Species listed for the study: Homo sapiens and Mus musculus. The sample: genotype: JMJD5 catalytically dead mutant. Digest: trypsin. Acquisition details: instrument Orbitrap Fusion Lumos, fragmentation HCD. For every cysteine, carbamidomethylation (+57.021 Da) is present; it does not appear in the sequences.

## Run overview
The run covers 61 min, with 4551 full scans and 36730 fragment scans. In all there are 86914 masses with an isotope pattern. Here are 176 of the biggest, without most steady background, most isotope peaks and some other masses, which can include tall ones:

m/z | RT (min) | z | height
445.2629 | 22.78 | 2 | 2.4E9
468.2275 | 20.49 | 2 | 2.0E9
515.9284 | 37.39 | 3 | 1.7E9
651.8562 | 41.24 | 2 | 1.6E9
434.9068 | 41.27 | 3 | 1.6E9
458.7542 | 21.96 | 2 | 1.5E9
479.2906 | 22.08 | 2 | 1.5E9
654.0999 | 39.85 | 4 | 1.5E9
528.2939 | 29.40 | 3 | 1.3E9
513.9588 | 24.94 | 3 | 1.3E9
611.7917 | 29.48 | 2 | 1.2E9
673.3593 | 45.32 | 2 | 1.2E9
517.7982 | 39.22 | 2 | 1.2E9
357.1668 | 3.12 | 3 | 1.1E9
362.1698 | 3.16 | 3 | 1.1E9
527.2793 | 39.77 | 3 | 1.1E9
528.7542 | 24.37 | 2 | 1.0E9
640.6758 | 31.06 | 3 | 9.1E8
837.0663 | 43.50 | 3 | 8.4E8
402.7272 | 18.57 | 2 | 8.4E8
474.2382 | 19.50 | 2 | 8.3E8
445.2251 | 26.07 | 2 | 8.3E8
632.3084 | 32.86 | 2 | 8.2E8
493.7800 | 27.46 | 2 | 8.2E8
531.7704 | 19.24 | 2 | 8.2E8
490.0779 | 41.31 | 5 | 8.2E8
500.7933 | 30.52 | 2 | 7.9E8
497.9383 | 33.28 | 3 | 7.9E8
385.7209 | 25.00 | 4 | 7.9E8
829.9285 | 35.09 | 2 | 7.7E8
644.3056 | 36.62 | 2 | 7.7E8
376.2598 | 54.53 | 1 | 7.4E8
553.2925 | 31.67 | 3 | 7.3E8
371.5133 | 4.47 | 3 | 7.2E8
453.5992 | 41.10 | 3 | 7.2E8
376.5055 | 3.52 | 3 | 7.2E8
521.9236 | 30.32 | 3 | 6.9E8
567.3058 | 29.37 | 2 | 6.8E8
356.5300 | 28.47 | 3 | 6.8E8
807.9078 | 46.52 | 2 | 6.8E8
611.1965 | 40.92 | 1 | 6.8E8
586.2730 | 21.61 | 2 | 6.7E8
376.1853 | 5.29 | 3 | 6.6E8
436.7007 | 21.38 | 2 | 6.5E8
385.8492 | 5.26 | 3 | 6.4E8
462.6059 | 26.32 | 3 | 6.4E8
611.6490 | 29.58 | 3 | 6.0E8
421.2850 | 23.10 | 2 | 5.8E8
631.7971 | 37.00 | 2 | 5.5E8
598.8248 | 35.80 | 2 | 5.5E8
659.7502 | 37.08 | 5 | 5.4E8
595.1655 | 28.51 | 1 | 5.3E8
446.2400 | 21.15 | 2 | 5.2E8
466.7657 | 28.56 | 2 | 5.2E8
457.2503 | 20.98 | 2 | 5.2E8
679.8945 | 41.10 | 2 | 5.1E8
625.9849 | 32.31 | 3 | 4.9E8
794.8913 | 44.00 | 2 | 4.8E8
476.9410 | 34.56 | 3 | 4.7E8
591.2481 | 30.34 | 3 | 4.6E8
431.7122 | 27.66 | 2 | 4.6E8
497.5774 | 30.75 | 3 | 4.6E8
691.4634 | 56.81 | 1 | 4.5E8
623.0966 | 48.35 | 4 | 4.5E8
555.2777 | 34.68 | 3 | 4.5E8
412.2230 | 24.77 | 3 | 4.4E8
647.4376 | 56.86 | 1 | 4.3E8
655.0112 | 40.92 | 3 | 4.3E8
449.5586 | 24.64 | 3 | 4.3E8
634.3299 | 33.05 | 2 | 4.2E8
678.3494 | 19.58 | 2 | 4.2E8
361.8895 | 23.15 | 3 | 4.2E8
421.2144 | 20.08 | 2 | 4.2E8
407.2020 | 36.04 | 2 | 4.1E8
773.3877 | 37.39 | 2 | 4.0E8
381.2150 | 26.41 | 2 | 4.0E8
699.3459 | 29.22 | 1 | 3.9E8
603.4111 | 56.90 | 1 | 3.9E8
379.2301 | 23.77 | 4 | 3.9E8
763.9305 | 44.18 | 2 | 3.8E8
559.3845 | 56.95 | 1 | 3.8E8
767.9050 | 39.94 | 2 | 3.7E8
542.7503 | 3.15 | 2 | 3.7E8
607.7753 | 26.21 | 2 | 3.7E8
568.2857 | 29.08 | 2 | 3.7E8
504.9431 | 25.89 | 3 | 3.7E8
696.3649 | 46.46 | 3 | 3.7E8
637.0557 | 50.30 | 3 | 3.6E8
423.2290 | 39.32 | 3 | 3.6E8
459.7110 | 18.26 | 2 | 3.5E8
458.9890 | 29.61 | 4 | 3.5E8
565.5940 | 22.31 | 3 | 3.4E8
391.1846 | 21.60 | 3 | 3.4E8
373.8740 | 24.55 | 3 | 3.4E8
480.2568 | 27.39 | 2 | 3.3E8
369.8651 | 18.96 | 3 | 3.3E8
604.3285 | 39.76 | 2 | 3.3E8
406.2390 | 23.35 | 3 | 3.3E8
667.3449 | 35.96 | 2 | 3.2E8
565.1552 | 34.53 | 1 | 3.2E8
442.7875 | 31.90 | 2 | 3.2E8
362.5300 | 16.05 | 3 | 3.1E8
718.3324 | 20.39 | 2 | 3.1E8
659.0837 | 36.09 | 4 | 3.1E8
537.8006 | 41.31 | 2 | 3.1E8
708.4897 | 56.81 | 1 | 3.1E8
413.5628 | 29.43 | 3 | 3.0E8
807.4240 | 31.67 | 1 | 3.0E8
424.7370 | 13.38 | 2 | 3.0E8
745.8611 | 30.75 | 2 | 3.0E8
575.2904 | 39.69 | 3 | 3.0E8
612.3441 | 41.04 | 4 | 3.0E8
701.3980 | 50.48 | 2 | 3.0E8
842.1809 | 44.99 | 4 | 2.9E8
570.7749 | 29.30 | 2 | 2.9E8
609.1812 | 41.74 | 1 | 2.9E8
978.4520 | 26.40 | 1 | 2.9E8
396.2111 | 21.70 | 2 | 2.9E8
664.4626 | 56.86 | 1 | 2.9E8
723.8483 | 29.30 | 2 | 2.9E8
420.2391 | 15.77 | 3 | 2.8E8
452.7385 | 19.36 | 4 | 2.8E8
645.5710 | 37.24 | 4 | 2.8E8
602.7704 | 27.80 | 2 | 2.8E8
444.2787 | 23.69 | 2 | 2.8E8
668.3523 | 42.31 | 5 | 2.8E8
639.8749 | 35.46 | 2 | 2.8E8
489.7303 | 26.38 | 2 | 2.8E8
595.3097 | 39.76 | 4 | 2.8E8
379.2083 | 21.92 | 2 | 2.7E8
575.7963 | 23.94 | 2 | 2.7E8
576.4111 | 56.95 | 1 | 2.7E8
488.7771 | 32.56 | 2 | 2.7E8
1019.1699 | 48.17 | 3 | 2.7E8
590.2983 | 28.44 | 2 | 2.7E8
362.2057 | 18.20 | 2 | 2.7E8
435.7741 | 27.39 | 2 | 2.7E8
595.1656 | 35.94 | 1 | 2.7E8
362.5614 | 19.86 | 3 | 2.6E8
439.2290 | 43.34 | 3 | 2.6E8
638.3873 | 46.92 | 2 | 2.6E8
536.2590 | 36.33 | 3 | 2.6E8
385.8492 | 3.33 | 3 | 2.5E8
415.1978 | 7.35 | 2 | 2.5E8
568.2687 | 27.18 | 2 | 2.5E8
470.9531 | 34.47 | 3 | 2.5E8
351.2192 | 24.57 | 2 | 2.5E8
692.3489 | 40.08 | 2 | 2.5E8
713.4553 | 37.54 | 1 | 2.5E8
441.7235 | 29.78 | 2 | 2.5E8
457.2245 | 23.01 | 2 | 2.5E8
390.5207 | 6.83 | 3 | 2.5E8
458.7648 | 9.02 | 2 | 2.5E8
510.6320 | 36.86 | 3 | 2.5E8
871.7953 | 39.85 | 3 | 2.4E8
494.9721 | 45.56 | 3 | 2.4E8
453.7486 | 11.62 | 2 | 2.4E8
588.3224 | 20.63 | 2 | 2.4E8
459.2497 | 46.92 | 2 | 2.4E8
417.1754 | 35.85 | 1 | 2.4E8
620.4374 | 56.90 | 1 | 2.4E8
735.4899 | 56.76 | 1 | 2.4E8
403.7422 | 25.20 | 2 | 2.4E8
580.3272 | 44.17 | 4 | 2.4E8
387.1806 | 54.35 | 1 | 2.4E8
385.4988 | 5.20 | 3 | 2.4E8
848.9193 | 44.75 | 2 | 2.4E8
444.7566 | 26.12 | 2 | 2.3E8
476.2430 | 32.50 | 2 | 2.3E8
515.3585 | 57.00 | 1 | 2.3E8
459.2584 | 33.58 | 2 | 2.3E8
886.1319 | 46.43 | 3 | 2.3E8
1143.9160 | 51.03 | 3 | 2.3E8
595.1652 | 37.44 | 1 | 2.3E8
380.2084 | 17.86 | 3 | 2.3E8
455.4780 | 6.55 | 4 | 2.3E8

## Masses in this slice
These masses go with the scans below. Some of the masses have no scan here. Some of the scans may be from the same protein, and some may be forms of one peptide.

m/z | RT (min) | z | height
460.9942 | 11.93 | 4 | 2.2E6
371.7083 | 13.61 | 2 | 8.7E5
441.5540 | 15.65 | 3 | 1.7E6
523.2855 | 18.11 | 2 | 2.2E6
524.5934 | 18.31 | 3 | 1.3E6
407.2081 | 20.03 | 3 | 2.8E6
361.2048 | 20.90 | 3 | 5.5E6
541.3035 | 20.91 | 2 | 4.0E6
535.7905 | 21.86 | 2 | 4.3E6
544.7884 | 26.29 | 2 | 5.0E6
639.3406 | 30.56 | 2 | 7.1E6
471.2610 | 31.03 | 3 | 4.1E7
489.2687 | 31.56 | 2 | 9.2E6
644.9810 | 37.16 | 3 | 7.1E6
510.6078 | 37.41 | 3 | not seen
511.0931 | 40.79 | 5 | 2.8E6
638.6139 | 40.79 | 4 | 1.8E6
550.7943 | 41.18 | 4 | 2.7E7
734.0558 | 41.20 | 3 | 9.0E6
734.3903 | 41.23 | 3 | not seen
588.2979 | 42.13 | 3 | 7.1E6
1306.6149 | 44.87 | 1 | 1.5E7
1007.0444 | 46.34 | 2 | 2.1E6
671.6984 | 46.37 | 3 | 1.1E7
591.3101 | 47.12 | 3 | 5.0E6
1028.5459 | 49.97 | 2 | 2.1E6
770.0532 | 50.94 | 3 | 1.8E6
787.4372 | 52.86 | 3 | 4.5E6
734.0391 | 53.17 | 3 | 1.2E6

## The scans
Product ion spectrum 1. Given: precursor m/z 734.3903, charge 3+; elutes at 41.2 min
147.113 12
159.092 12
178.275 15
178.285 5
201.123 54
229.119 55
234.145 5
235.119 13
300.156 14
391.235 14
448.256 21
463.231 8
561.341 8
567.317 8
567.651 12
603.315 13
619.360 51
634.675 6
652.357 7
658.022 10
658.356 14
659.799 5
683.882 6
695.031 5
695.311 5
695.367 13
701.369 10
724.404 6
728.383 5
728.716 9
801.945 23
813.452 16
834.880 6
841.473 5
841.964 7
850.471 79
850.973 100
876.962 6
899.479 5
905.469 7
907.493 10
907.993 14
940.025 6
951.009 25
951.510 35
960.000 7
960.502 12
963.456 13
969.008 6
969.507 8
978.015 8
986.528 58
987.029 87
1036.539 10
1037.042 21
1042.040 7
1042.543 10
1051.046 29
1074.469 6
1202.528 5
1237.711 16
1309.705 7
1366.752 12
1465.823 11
Best candidate: VEASNPHVEPRFLYLGPFK with an M+1 precursor
Confidence: 0.99
Annotated peaks:
147.113 → y1
201.123 → a2
229.119 → b2
235.119 → PH internal
300.156 → b3
391.235 → y3
448.256 → y4
463.231 → PHVE internal
561.341 → y5
619.360 → y10++
658.022 → y17+++
658.356 → y17+++ isotope
683.882 → y11++
724.404 → y6
728.383 → precursor-NH3+++
728.716 → precursor-NH3+++ isotope
801.945 → y13++
841.473 → y14-H2O++
841.964 → y14-NH3++
850.471 → y14++
850.973 → y14++ isotope
876.962 → b15++
905.469 → b16++
907.493 → y15++
907.993 → y15++ isotope
951.009 → y16++
951.510 → y16++ isotope
963.456 → b9
978.015 → y17-NH3++
986.528 → y17++
987.029 → y17++ isotope
1042.040 → y18-H2O++
1042.543 → y18-NH3++
1051.046 → y18++
1237.711 → y10
1366.752 → y11
1465.823 → y12

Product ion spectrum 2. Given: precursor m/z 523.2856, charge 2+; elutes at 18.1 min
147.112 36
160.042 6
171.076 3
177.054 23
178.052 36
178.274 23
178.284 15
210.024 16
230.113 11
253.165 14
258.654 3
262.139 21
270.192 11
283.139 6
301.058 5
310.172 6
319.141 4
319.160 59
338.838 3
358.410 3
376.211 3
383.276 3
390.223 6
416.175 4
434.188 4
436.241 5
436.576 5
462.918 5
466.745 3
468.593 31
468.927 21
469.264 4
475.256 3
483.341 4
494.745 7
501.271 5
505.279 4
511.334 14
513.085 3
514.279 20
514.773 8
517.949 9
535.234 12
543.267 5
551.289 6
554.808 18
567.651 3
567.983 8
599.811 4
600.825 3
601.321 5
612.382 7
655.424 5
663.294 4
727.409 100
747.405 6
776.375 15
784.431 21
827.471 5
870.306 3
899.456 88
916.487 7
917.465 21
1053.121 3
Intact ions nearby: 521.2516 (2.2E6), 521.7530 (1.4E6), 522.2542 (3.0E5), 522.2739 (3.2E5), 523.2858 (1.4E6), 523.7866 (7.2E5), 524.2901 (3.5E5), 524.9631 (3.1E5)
Best candidate: LRIQTDGDK
Confidence: 0.99
Annotated peaks:
147.112 → y1
230.113 → QT internal
253.165 → b2-NH3
262.139 → y2
270.192 → b2
319.160 → y3
383.276 → b3
416.175 → y4-H2O
434.188 → y4
466.745 → y8++
483.341 → a4
511.334 → b4
514.279 → precursor-H2O++
514.773 → precursor-NH3++
535.234 → y5
612.382 → b5
663.294 → y6
727.409 → b6
776.375 → y7
784.431 → b7
899.456 → b8

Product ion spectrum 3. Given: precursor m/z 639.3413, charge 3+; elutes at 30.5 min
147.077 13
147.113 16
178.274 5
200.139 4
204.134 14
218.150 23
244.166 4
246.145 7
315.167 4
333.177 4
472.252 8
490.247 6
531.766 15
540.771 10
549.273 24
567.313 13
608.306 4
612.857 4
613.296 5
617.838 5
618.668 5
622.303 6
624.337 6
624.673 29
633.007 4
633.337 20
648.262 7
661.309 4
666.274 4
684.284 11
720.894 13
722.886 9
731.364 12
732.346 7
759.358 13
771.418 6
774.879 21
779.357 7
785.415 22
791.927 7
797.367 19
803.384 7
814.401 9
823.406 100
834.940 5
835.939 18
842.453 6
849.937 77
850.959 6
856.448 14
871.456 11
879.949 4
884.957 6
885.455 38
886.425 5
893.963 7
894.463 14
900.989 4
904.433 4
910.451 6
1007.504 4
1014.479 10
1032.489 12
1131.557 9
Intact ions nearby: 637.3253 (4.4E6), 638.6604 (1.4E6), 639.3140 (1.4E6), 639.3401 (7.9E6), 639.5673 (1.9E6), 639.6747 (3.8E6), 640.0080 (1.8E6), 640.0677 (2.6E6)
Best candidate: LRSDLERLQLSEEEAK
Confidence: 0.90
Annotated peaks:
147.113 → y1
200.139 → y2-H2O
218.150 → y2
472.252 → b4
612.857 → b10++
633.337 → precursor-H2O+++
720.894 → b12++
722.886 → y12++
785.415 → b13++
849.937 → b14++
885.455 → b15++

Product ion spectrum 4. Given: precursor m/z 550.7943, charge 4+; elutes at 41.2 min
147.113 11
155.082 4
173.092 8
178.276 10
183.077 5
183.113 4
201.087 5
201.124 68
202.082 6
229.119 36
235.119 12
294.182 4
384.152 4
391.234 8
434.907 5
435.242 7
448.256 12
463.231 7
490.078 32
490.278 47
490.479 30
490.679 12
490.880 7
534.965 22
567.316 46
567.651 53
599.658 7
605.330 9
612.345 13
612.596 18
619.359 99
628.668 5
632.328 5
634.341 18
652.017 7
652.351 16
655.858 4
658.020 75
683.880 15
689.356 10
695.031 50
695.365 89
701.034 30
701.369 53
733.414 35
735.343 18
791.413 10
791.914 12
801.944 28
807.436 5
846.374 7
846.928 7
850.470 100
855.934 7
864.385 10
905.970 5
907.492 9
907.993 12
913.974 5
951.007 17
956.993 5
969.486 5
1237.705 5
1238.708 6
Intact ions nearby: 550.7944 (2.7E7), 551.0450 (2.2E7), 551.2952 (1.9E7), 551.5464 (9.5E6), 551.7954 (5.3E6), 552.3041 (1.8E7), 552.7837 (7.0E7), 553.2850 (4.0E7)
Best candidate: VEASNPHVEPRFLYLGPFK
Confidence: 0.99
Annotated peaks:
147.113 → y1
155.082 → GP internal
173.092 → EA-CO internal
183.077 → EA-H2O internal
201.087 → EA internal
201.124 → a2
202.082 → SN internal
229.119 → b2
235.119 → PH internal
294.182 → y2
391.234 → y3
448.256 → y4
463.231 → PHVE internal
534.965 → y13+++
567.316 → y14+++
567.651 → y14+++ isotope
605.330 → y15+++
619.359 → y10++
634.341 → y16+++
658.020 → y17+++
683.880 → y11++
701.034 → y18+++
701.369 → y18+++ isotope
733.414 → y12++
735.343 → b7
801.944 → y13++
850.470 → y14++
907.492 → y15++
907.993 → y15++ isotope
951.007 → y16++
1237.705 → y10
1238.708 → y10 isotope

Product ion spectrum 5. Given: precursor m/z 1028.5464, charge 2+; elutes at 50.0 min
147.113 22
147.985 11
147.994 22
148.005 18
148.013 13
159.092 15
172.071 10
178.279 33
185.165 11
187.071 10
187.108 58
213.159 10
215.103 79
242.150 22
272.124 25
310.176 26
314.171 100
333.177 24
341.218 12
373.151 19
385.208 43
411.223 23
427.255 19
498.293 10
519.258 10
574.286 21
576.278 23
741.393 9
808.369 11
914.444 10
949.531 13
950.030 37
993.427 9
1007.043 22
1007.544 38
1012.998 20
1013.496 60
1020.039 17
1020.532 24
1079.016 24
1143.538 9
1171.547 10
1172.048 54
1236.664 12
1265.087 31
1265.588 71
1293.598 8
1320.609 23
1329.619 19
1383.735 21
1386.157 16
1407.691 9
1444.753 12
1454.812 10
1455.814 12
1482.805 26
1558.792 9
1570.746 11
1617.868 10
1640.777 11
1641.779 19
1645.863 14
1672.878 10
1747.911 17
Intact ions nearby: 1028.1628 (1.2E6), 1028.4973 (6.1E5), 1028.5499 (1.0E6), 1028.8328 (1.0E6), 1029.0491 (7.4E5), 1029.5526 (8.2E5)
Best candidate: (carb)-DLILNPRSVAGGFVYTYK
Confidence: 0.75
Annotated peaks:
147.113 → y1
272.124 → b2
310.176 → y2
341.218 → ILN internal
385.208 → b3
411.223 → y3
498.293 → b4
574.286 → y4
949.531 → y17++
1020.039 → precursor-NH3++
1020.532 → precursor-NH3++ isotope
1236.664 → b12
1383.735 → b13
1444.753 → y13
1454.812 → a14
1455.814 → a14 isotope
1482.805 → b14
1558.792 → y14
1617.868 → a15
1645.863 → b15

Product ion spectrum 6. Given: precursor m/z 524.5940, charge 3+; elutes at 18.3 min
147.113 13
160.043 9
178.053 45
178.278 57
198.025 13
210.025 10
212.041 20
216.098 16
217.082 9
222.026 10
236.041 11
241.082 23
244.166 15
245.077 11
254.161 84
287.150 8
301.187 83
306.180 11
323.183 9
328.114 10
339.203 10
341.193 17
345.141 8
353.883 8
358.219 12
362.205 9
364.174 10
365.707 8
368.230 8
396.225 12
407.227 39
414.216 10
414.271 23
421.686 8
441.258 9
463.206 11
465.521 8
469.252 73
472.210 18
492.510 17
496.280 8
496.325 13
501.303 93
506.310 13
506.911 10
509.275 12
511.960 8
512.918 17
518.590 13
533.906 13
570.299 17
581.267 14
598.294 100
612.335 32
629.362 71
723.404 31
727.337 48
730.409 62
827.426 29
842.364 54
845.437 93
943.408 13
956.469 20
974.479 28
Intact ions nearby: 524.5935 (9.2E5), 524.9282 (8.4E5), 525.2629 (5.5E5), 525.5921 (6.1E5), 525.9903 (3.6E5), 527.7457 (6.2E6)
Best candidate: RPSQEEDTQSIGPK
Confidence: 0.99
Annotated peaks:
147.113 → y1
216.098 → SQ internal
217.082 → DT internal
244.166 → y2
245.077 → ED internal
254.161 → b2
301.187 → y3
306.180 → y6-H2O++
323.183 → b3-H2O
341.193 → b3
345.141 → SQE internal
364.174 → b6++
365.707 → y7++
414.216 → y8-H2O++
414.271 → y4
421.686 → b7++
441.258 → a4
463.206 → b8-H2O++
469.252 → b4
472.210 → b8++
501.303 → y5
518.590 → precursor-H2O+++
570.299 → a5
581.267 → b5-NH3
598.294 → b5
612.335 → y6-NH3
629.362 → y6
727.337 → b6
730.409 → y7
827.426 → y8-H2O
842.364 → b7
845.437 → y8
943.408 → b8
956.469 → y9-H2O
974.479 → y9

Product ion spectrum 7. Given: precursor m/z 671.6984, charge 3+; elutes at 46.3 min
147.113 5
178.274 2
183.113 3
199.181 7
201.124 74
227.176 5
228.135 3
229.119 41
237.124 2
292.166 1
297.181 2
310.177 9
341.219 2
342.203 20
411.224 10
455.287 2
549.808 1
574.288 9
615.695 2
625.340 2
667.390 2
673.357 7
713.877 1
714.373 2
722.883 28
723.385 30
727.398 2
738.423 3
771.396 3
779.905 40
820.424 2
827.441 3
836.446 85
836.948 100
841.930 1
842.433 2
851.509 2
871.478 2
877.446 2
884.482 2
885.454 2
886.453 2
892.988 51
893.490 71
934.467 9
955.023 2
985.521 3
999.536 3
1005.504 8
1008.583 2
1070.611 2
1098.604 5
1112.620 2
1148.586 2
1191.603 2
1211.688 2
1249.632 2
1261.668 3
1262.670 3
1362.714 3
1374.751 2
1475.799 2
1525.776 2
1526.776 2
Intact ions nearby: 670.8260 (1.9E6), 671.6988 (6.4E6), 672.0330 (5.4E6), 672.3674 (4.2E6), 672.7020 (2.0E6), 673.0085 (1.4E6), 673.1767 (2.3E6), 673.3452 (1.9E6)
Best candidate: DLILNPRSVAGGFVYTYK
Confidence: 0.99
Annotated peaks:
147.113 → y1
199.181 → LI-CO internal
201.124 → a2
227.176 → LI internal
228.135 → LN internal
229.119 → b2
292.166 → y2-H2O
310.177 → y2
341.219 → ILN internal
342.203 → b3
411.224 → y3
455.287 → b4
574.288 → y4
673.357 → y5
713.877 → y13-H2O++
714.373 → y13-NH3++
722.883 → y13++
723.385 → y13++ isotope
771.396 → y14-NH3++
779.905 → y14++
820.424 → y6
827.441 → y15-H2O++
836.446 → y15++
836.948 → y15++ isotope
877.446 → y7
884.482 → y16-NH3++
892.988 → y16++
893.490 → y16++ isotope
934.467 → y8
1005.504 → y9
1008.583 → b9
1191.603 → y11

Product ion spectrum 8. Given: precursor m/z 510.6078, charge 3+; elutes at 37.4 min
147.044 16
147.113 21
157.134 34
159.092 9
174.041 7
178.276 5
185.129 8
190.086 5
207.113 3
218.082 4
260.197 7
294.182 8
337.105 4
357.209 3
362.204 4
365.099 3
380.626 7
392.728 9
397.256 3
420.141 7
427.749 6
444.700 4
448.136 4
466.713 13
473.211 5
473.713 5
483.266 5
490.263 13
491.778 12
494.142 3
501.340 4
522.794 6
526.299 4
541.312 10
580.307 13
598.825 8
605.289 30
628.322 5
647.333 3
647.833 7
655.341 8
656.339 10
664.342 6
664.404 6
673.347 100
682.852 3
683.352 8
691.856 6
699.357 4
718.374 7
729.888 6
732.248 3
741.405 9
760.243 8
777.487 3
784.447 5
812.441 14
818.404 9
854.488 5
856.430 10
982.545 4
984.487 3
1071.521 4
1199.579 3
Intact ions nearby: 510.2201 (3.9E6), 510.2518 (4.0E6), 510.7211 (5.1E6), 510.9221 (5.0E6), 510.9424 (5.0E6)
Best candidate: ALWDRGLLN(deam)GASQK
Confidence: 0.99
Annotated peaks:
147.113 → y1
157.134 → a2
159.092 → Imm-W
185.129 → b2
362.204 → y3
490.263 → y5
522.794 → y10++
580.307 → y11++
605.289 → y6
628.322 → b12++
664.342 → y12-H2O++
673.347 → y12++
683.352 → b13-H2O++
699.357 → b6
718.374 → y7
729.888 → y13++
784.447 → a7
812.441 → b7

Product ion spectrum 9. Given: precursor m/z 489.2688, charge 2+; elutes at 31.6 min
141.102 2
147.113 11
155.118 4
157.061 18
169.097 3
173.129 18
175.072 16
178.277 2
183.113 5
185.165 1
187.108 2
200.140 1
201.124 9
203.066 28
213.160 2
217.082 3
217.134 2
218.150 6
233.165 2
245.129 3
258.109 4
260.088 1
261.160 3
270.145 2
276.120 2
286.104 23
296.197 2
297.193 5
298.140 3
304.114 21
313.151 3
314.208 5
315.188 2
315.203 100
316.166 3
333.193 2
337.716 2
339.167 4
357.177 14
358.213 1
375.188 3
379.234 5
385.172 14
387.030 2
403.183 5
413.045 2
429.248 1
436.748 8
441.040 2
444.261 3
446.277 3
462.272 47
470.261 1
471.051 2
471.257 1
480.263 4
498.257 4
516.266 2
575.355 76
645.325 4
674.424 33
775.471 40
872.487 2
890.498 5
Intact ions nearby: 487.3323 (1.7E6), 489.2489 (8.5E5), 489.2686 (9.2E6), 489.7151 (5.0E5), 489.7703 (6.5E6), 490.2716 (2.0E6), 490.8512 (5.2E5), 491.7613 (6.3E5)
Best candidate: SDTVLFPAK
Confidence: 0.99
Annotated peaks:
141.102 → PA-CO internal
147.113 → y1
169.097 → PA internal
175.072 → a2
185.165 → VL-CO internal
200.140 → y2-H2O
201.124 → y2-NH3
203.066 → b2
213.160 → VL internal
217.082 → DT internal
217.134 → FP-CO internal
218.150 → y2
233.165 → LF-CO internal
245.129 → FP internal
261.160 → LF internal
276.120 → a3
286.104 → b3-H2O
296.197 → TVL-H2O internal
297.193 → y3-H2O
304.114 → b3
314.208 → TVL internal
315.203 → y3
316.166 → FPA internal
337.716 → y6++
358.213 → LFP internal
375.188 → a4
379.234 → y7-H2O++
385.172 → b4-H2O
403.183 → b4
429.248 → LFPA internal
436.748 → y8-H2O++
444.261 → y4-H2O
462.272 → y4
480.263 → precursor-H2O++
498.257 → b5-H2O
516.266 → b5
575.355 → y5
645.325 → b6-H2O
674.424 → y6
775.471 → y7
872.487 → y8-H2O
890.498 → y8

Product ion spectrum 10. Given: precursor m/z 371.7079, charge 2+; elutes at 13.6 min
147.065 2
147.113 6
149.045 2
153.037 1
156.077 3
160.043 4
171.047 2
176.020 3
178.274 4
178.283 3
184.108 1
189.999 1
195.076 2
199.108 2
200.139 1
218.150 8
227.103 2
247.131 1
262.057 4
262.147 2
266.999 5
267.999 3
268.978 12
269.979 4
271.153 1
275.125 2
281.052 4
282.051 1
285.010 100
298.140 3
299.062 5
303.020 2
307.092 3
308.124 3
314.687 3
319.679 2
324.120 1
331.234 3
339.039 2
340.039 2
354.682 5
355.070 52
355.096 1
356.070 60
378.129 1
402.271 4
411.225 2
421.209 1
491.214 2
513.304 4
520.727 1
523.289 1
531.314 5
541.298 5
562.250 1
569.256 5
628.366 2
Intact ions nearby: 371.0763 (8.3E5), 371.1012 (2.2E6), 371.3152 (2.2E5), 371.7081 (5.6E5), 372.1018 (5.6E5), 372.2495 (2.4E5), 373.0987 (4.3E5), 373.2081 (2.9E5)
Best candidate: NPEALAK
Confidence: 0.90
Annotated peaks:
147.113 → y1
184.108 → a2
195.076 → b2-NH3
200.139 → y2-H2O
218.150 → y2
314.687 → y6++
324.120 → b3-NH3
331.234 → y3
402.271 → y4
513.304 → y5-H2O
531.314 → y5
628.366 → y6

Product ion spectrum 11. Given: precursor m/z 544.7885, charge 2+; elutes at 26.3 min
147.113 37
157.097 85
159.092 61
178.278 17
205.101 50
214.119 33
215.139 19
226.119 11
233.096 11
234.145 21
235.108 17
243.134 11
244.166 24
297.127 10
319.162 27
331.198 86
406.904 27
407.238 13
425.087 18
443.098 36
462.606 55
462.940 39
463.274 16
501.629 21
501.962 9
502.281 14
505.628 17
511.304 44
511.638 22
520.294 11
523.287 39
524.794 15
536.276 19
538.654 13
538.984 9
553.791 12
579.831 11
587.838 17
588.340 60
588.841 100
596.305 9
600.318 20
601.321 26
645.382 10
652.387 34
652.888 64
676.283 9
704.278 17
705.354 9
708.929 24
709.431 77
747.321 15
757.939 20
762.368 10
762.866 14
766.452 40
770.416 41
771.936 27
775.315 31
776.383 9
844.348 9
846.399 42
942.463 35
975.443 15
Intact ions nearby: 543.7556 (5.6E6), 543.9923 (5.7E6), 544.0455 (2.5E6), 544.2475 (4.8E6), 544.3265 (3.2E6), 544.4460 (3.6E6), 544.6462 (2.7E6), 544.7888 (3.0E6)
Best candidate: not identified

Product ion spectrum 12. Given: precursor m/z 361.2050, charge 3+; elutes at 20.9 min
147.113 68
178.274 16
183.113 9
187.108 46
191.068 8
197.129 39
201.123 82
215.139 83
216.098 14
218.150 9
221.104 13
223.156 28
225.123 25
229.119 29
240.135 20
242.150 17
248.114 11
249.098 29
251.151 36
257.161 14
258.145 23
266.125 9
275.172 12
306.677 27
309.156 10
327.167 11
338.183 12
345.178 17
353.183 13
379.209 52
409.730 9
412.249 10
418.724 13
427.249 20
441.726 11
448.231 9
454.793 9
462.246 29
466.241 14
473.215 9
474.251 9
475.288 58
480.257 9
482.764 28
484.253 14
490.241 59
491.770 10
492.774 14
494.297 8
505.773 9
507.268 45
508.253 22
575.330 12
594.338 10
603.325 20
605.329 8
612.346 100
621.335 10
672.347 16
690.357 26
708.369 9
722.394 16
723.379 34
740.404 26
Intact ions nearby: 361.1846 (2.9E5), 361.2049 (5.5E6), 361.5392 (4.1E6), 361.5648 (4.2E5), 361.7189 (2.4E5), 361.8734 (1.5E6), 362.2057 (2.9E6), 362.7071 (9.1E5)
Best candidate: VELQHISQK
Confidence: 0.99
Annotated peaks:
147.113 → y1
201.123 → a2
229.119 → b2
257.161 → y2-H2O
258.145 → y2-NH3
275.172 → y2
306.677 → y5++
338.183 → HIS internal
345.178 → y3-NH3
379.209 → LQH internal
427.249 → y7++
466.241 → QHIS internal
475.288 → y4
482.764 → y8-H2O++
491.770 → y8++
508.253 → ELQH internal
594.338 → y5-H2O
612.346 → y5
722.394 → y6-H2O
723.379 → y6-NH3
740.404 → y6

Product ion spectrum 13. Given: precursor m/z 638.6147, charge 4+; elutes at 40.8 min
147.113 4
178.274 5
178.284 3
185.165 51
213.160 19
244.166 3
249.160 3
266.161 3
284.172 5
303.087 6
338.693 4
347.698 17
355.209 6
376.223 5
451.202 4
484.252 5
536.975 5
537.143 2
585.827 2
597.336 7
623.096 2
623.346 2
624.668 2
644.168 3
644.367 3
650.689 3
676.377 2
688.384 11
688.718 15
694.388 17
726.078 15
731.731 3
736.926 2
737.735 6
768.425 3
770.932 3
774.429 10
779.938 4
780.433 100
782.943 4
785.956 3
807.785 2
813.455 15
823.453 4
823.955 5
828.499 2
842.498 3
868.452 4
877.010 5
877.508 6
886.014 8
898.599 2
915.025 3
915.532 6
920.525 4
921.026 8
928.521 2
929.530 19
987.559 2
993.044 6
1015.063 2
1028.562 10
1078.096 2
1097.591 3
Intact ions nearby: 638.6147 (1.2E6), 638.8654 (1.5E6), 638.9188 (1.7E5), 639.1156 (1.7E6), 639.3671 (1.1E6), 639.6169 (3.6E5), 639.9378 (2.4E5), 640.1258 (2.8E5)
Best candidate: LVYILNRDAAARLTISSPLEAHK
Confidence: 0.99
Annotated peaks:
147.113 → y1
185.165 → a2
213.160 → b2
266.161 → y2-H2O
284.172 → y2
338.693 → y6-H2O++
347.698 → y6++
355.209 → y3
376.223 → b3
484.252 → y4
597.336 → y5
650.689 → y18+++
688.384 → y19+++
688.718 → y19+++ isotope
694.388 → y6
726.078 → y20+++
774.429 → y15-NH3++
780.433 → y21+++
782.943 → y15++
785.956 → b14++
813.455 → y22+++
842.498 → b15++
868.452 → y8
877.010 → b16-H2O++
877.508 → b16-NH3++
886.014 → b16++
920.525 → b17-H2O++
921.026 → b17-NH3++
929.530 → b17++
987.559 → b8

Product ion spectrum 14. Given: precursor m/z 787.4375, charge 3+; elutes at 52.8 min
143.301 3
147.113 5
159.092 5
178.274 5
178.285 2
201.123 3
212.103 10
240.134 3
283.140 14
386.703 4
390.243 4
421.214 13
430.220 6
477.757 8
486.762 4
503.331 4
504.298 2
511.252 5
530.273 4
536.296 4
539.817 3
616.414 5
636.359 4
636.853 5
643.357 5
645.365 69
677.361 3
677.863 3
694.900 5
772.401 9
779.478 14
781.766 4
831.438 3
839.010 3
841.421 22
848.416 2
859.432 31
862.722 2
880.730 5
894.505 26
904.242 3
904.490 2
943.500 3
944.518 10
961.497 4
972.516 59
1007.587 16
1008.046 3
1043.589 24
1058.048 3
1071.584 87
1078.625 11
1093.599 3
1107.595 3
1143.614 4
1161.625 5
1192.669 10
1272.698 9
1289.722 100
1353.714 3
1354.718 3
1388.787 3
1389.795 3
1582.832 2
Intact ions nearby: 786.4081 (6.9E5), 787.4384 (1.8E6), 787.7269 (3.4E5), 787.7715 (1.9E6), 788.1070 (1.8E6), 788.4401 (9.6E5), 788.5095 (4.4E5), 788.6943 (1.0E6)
Best candidate: RFPELESLVPNALDYIRTVK
Confidence: 0.99
Annotated peaks:
147.113 → y1
201.123 → SL internal
212.103 → PN internal
283.140 → PNA internal
386.703 → b6++
390.243 → y6++
421.214 → b7-H2O++
430.220 → b7++
477.757 → b8-H2O++
486.762 → b8++
503.331 → y4
504.298 → y8++
511.252 → PNALD internal
530.273 → b4
536.296 → b9++
539.817 → y9++
616.414 → y5
636.359 → y11-H2O++
636.853 → y11-NH3++
643.357 → b5
645.365 → y11++
677.361 → b12++
677.863 → b12++ isotope
694.900 → y12++
772.401 → b6
779.478 → y6
781.766 → precursor-NH3+++
831.438 → a7
841.421 → b7-H2O
859.432 → b7
894.505 → y7
944.518 → a8
972.516 → b8
1007.587 → y8
1043.589 → a9
1071.584 → b9
1078.625 → y9
1093.599 → y19-H2O++
1107.595 → b19++
1192.669 → y10
1272.698 → y11-NH3
1289.722 → y11
1353.714 → b12
1354.718 → b12 isotope
1388.787 → y12
1389.795 → y12 isotope

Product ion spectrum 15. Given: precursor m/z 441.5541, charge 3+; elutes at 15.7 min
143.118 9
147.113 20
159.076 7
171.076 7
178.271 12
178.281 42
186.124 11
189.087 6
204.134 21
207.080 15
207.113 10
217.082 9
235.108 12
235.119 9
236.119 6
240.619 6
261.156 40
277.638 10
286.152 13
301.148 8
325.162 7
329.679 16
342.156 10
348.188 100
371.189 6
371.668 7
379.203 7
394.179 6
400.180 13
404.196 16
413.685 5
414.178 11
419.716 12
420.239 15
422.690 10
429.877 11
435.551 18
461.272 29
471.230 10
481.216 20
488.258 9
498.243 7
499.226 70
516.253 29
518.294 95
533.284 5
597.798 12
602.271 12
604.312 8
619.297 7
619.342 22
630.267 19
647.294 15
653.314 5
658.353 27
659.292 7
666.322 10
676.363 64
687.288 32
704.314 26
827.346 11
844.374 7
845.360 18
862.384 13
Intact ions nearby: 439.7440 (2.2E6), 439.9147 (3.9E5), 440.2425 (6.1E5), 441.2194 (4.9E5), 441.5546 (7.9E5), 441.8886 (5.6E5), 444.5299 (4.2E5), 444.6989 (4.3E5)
Best candidate: QGRSSMGTGLSGGK
Confidence: 0.99
Annotated peaks:
147.113 → y1
159.076 → GT internal
186.124 → y2-H2O
204.134 → y2
261.156 → y3
325.162 → b3-NH3
329.679 → y8-H2O++
348.188 → y4
394.179 → b8-H2O++
422.690 → b9-H2O++
435.551 → precursor-H2O+++
461.272 → y5
488.258 → a5
498.243 → b5-H2O
499.226 → b5-NH3
516.253 → b5
518.294 → y6
597.798 → y13++
619.297 → a6
619.342 → y7
630.267 → b6-NH3
647.294 → b6
658.353 → y8-H2O
676.363 → y8
687.288 → b7-NH3
704.314 → b7
844.374 → b9-H2O
845.360 → b9-NH3
862.384 → b9

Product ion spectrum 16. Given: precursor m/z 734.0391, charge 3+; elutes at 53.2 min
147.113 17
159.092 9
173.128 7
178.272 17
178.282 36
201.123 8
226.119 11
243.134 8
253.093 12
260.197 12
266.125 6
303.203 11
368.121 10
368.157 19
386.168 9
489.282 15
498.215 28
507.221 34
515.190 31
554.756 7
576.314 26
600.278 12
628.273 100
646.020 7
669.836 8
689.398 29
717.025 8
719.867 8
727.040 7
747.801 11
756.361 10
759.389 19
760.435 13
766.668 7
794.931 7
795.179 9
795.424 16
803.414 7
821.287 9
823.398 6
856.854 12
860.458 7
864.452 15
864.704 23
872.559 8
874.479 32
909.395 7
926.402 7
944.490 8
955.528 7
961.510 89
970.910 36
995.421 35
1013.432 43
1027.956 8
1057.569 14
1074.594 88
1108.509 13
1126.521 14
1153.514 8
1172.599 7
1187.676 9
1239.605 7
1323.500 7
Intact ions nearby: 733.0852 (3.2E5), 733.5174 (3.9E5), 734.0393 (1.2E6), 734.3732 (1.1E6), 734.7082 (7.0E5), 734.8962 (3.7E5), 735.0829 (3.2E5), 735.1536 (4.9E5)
Best candidate: DHDFIPSNSILSNALSWGVK
Confidence: 0.99
Annotated peaks:
147.113 → y1
159.092 → Imm-W
173.128 → SI-CO internal
201.123 → SI internal
253.093 → b2
303.203 → y3
368.121 → b3
386.168 → PSNS internal
489.282 → y4
498.215 → b9-H2O++
507.221 → b9++
515.190 → b4
554.756 → b10-H2O++
576.314 → y5
600.278 → a5
628.273 → b5
689.398 → y6
756.361 → b14++
760.435 → y7
874.479 → y8
926.402 → b8
944.490 → y9-NH3
961.510 → y9
995.421 → b9-H2O
1013.432 → b9
1057.569 → y10-NH3
1074.594 → y10
1108.509 → b10-H2O
1126.521 → b10
1187.676 → y11
1239.605 → b11

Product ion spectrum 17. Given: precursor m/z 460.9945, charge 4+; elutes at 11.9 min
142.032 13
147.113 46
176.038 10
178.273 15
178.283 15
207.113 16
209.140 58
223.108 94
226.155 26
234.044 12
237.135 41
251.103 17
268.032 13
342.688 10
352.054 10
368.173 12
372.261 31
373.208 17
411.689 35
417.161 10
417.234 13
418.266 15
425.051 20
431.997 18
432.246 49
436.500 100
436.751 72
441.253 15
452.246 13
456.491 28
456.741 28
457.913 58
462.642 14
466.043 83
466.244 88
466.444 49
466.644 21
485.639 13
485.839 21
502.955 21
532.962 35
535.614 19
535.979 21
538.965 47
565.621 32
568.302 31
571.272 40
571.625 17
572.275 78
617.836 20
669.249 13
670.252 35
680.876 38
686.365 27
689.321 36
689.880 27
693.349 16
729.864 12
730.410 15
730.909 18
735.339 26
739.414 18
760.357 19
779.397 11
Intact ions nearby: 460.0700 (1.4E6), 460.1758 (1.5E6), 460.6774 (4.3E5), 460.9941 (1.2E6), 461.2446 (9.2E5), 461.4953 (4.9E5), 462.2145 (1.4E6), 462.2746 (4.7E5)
Best candidate: no confident match

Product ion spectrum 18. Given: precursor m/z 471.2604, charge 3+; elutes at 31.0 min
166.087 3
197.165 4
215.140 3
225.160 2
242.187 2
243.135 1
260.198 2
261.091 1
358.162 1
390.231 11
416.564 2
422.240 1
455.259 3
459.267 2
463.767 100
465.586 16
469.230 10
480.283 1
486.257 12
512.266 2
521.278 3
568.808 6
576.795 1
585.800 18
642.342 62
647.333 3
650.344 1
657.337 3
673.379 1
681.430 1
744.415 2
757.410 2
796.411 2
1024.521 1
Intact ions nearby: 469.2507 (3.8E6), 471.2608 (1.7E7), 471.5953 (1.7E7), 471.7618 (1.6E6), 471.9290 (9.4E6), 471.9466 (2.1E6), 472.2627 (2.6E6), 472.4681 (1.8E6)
Best candidate: KLEDIRTRYAF
Confidence: 0.99
Annotated peaks:
166.087 → y1
215.140 → LE-CO internal
225.160 → b2-NH3
242.187 → b2
243.135 → LE internal
358.162 → LED internal
463.767 → y7++
465.586 → precursor-NH3+++
469.230 → b4-NH3
486.257 → b4
521.278 → y8++
576.795 → y9-H2O++
585.800 → y9++
642.342 → y10++
657.337 → y5
796.411 → y6-NH3
1024.521 → y8-NH3

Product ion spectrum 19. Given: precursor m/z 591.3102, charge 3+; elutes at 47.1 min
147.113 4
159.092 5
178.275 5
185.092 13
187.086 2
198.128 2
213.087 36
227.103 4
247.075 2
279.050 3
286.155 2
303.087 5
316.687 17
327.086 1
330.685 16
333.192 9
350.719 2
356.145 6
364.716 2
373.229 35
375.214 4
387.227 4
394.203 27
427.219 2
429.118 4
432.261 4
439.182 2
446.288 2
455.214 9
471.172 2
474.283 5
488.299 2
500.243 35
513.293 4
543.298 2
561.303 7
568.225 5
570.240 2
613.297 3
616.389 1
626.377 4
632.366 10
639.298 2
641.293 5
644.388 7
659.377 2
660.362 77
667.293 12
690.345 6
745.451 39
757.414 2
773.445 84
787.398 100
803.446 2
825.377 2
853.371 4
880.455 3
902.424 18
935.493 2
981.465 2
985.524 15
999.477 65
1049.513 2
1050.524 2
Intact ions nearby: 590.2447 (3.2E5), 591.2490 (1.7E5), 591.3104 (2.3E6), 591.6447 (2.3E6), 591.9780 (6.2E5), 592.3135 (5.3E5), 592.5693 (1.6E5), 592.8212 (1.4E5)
Best candidate: FARVWIPDPEEVWK
Confidence: 0.99
Annotated peaks:
147.113 → y1
159.092 → Imm-W
185.092 → PD-CO internal
213.087 → PD internal
227.103 → PE internal
286.155 → VW internal
330.685 → b5++
333.192 → y2
356.145 → PEE internal
375.214 → b3
387.227 → b6++
394.203 → y6++
432.261 → y3
439.182 → PDPE internal
446.288 → a4
455.214 → PEEV internal
471.172 → DPEE internal
474.283 → b4
500.243 → y8++
513.293 → ARVW internal
543.298 → y4-H2O
561.303 → y4
568.225 → PDPEE internal
632.366 → a5
641.293 → PEEVW internal
660.362 → b5
667.293 → PDPEEV internal
690.345 → y5
745.451 → a6
773.445 → b6
787.398 → y6
902.424 → y7
981.465 → y8-H2O
985.524 → b8
999.477 → y8

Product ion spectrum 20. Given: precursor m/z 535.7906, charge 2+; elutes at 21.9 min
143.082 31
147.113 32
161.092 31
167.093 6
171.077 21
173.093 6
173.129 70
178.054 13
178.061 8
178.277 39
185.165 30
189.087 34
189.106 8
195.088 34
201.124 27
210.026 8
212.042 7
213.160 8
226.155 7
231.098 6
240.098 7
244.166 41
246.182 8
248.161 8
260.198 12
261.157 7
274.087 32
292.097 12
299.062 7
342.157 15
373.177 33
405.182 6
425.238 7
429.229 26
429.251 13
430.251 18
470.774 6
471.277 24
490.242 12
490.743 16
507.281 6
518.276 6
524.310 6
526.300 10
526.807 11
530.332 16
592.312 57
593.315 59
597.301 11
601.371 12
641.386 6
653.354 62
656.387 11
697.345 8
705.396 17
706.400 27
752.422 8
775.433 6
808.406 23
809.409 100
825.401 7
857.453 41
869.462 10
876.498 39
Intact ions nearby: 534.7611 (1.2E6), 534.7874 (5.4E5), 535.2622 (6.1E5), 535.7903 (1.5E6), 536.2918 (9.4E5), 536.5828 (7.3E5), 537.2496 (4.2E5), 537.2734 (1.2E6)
Best candidate: GHFQGGIQVK
Confidence: 0.90
Annotated peaks:
147.113 → y1
167.093 → a2
195.088 → b2
246.182 → y2
342.157 → b3
507.281 → y9++
601.371 → y6
697.345 → b7
825.401 → b8
876.498 → y8

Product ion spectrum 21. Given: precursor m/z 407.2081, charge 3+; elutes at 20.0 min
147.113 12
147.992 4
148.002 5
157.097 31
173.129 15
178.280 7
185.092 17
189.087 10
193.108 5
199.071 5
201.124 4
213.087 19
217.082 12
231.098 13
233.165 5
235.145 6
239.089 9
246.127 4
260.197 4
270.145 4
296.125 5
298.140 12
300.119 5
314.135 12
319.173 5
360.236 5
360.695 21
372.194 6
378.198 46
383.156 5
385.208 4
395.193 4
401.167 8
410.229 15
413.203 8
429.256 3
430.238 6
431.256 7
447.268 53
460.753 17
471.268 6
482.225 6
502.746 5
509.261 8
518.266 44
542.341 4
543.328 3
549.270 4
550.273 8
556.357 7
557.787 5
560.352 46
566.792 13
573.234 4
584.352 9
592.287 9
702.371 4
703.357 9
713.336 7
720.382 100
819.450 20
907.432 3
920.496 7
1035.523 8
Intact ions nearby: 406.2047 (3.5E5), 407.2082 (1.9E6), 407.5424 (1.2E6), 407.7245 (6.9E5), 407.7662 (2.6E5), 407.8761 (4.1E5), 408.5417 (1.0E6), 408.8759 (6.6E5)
Best candidate: SPDTVCLSRGK
Confidence: 0.99
Annotated peaks:
147.113 → y1
157.097 → a2
173.129 → TV-CO internal
185.092 → b2
189.087 → DT-CO internal
199.071 → DT-H2O internal
201.124 → TV internal
213.087 → PD internal
217.082 → DT internal
296.125 → PDT-H2O internal
300.119 → b3
314.135 → PDT internal
360.236 → y3
360.695 → y6++
378.198 → y10+++
383.156 → b4-H2O
401.167 → b4
410.229 → y7++
413.203 → PDTV internal
429.256 → y4-H2O
430.238 → y4-NH3
447.268 → y4
460.753 → y8++
482.225 → b5-H2O
509.261 → y9-H2O++
518.266 → y9++
542.341 → y5-H2O
543.328 → y5-NH3
557.787 → y10-H2O++
560.352 → y5
566.792 → y10++
573.234 → PDTVC internal
702.371 → y6-H2O
703.357 → y6-NH3
720.382 → y6
819.450 → y7
920.496 → y8
1035.523 → y9

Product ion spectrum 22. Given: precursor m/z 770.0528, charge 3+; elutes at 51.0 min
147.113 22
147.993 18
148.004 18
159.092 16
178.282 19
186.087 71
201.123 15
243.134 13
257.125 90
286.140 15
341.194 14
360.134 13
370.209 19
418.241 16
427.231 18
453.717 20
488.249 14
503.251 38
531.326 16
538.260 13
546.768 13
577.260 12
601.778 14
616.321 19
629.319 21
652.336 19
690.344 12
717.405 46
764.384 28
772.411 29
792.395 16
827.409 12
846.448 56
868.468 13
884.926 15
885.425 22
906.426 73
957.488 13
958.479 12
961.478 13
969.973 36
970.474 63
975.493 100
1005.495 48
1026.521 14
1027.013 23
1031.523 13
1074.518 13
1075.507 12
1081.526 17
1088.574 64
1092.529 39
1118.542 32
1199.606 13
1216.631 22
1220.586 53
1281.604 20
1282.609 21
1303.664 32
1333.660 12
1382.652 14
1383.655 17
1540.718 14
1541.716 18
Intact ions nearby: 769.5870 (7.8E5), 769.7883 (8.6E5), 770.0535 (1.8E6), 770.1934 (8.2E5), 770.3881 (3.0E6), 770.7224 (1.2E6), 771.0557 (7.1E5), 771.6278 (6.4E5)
Best candidate: (carb)-GMQIRYNVSQLEEWLRDK
Confidence: 0.75
Annotated peaks:
147.113 → y1
159.092 → Imm-W
243.134 → LE internal
360.134 → b3
418.241 → y3
453.717 → b7++
488.249 → y7++
503.251 → b8++
531.326 → y4
546.768 → b9++
629.319 → b5
652.336 → y10++
717.405 → y5
764.384 → precursor-NH3+++
846.448 → y6
906.426 → b7
957.488 → y7-H2O
975.493 → y7
1005.495 → b8
1074.518 → b9-H2O
1075.507 → b9-NH3
1081.526 → b17++
1088.574 → y8
1092.529 → b9
1199.606 → y9-NH3
1216.631 → y9
1220.586 → b10
1303.664 → y10
1333.660 → b11

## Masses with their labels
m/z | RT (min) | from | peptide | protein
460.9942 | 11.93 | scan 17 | unlabelled | -
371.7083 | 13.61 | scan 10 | NPEALAK | CRY1 (or a close relative)
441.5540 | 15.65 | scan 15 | QGRSSMGTGLSGGK | CRY1
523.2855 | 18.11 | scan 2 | LRIQTDGDK | DBF4
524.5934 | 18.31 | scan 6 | RPSQEEDTQSIGPK | CRY1
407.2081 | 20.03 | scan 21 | SPDTVCLSRGK | DBF4
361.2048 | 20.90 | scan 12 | VELQHISQK | DBF4
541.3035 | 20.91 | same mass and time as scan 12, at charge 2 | VELQHISQK | DBF4
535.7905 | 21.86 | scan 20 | GHFQGGIQVK | DBF4
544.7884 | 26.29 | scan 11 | unlabelled | -
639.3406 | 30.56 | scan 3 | LRSDLERLQLSEEEAK | MYO5A
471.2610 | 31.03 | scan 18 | KLEDIRTRYAF | SF3B3
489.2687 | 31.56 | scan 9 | SDTVLFPAK | DBF4
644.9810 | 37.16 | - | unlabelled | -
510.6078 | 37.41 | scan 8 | ALWDRGLLN(deam)GASQK | SF3B3
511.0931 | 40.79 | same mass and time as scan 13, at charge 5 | LVYILNRDAAARLTISSPLEAHK | SF3B3
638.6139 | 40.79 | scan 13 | LVYILNRDAAARLTISSPLEAHK | SF3B3
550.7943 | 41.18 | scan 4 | VEASNPHVEPRFLYLGPFK | Cdh6
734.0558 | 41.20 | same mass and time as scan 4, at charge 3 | VEASNPHVEPRFLYLGPFK | Cdh6
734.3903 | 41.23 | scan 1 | VEASNPHVEPRFLYLGPFK with an M+1 precursor | Cdh6
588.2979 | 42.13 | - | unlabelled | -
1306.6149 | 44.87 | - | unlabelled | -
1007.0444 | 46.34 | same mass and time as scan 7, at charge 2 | DLILNPRSVAGGFVYTYK | SF3B3
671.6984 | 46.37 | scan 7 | DLILNPRSVAGGFVYTYK | SF3B3
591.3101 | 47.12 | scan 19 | FARVWIPDPEEVWK | MYO5A
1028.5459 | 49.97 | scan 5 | (carb)-DLILNPRSVAGGFVYTYK (uncertain) | SF3B3, if the peptide is right
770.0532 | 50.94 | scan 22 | (carb)-GMQIRYNVSQLEEWLRDK (uncertain) | MYO5A, if the peptide is right
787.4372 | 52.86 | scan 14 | RFPELESLVPNALDYIRTVK | PRPF31
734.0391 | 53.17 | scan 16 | DHDFIPSNSILSNALSWGVK | DBF4

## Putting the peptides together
- Scans 2, 9, 12, 16, 20 and 21: 6 peptides of Protein DBF4 homolog A (DBF4, Q9UBU7). These scans cover residues 12-21, 130-140, 149-168, 269-277, 375-383 and 508-516 of its 674 residues.
- Scans 3 and 19: 2 peptides of Unconventional myosin-Va (MYO5A, Q9Y4I1). These scans cover residues 10-23 and 964-979 of its 1855 residues. Scan 22 may belong here too.
- Scans 6, 10 and 15: 3 peptides of Cryptochrome-1 (CRY1, Q16526). These scans cover residues 323-329 and 552-579 of its 586 residues. 1 of the peptides could also come from a close relative.
- Scans 7, 8, 13 and 18: 4 peptides of Splicing factor 3B subunit 3 (SF3B3, Q15393). These scans cover residues 140-162, 912-929, 1075-1088 and 1207-1217 of its 1217 residues. Scan 5 may belong here too.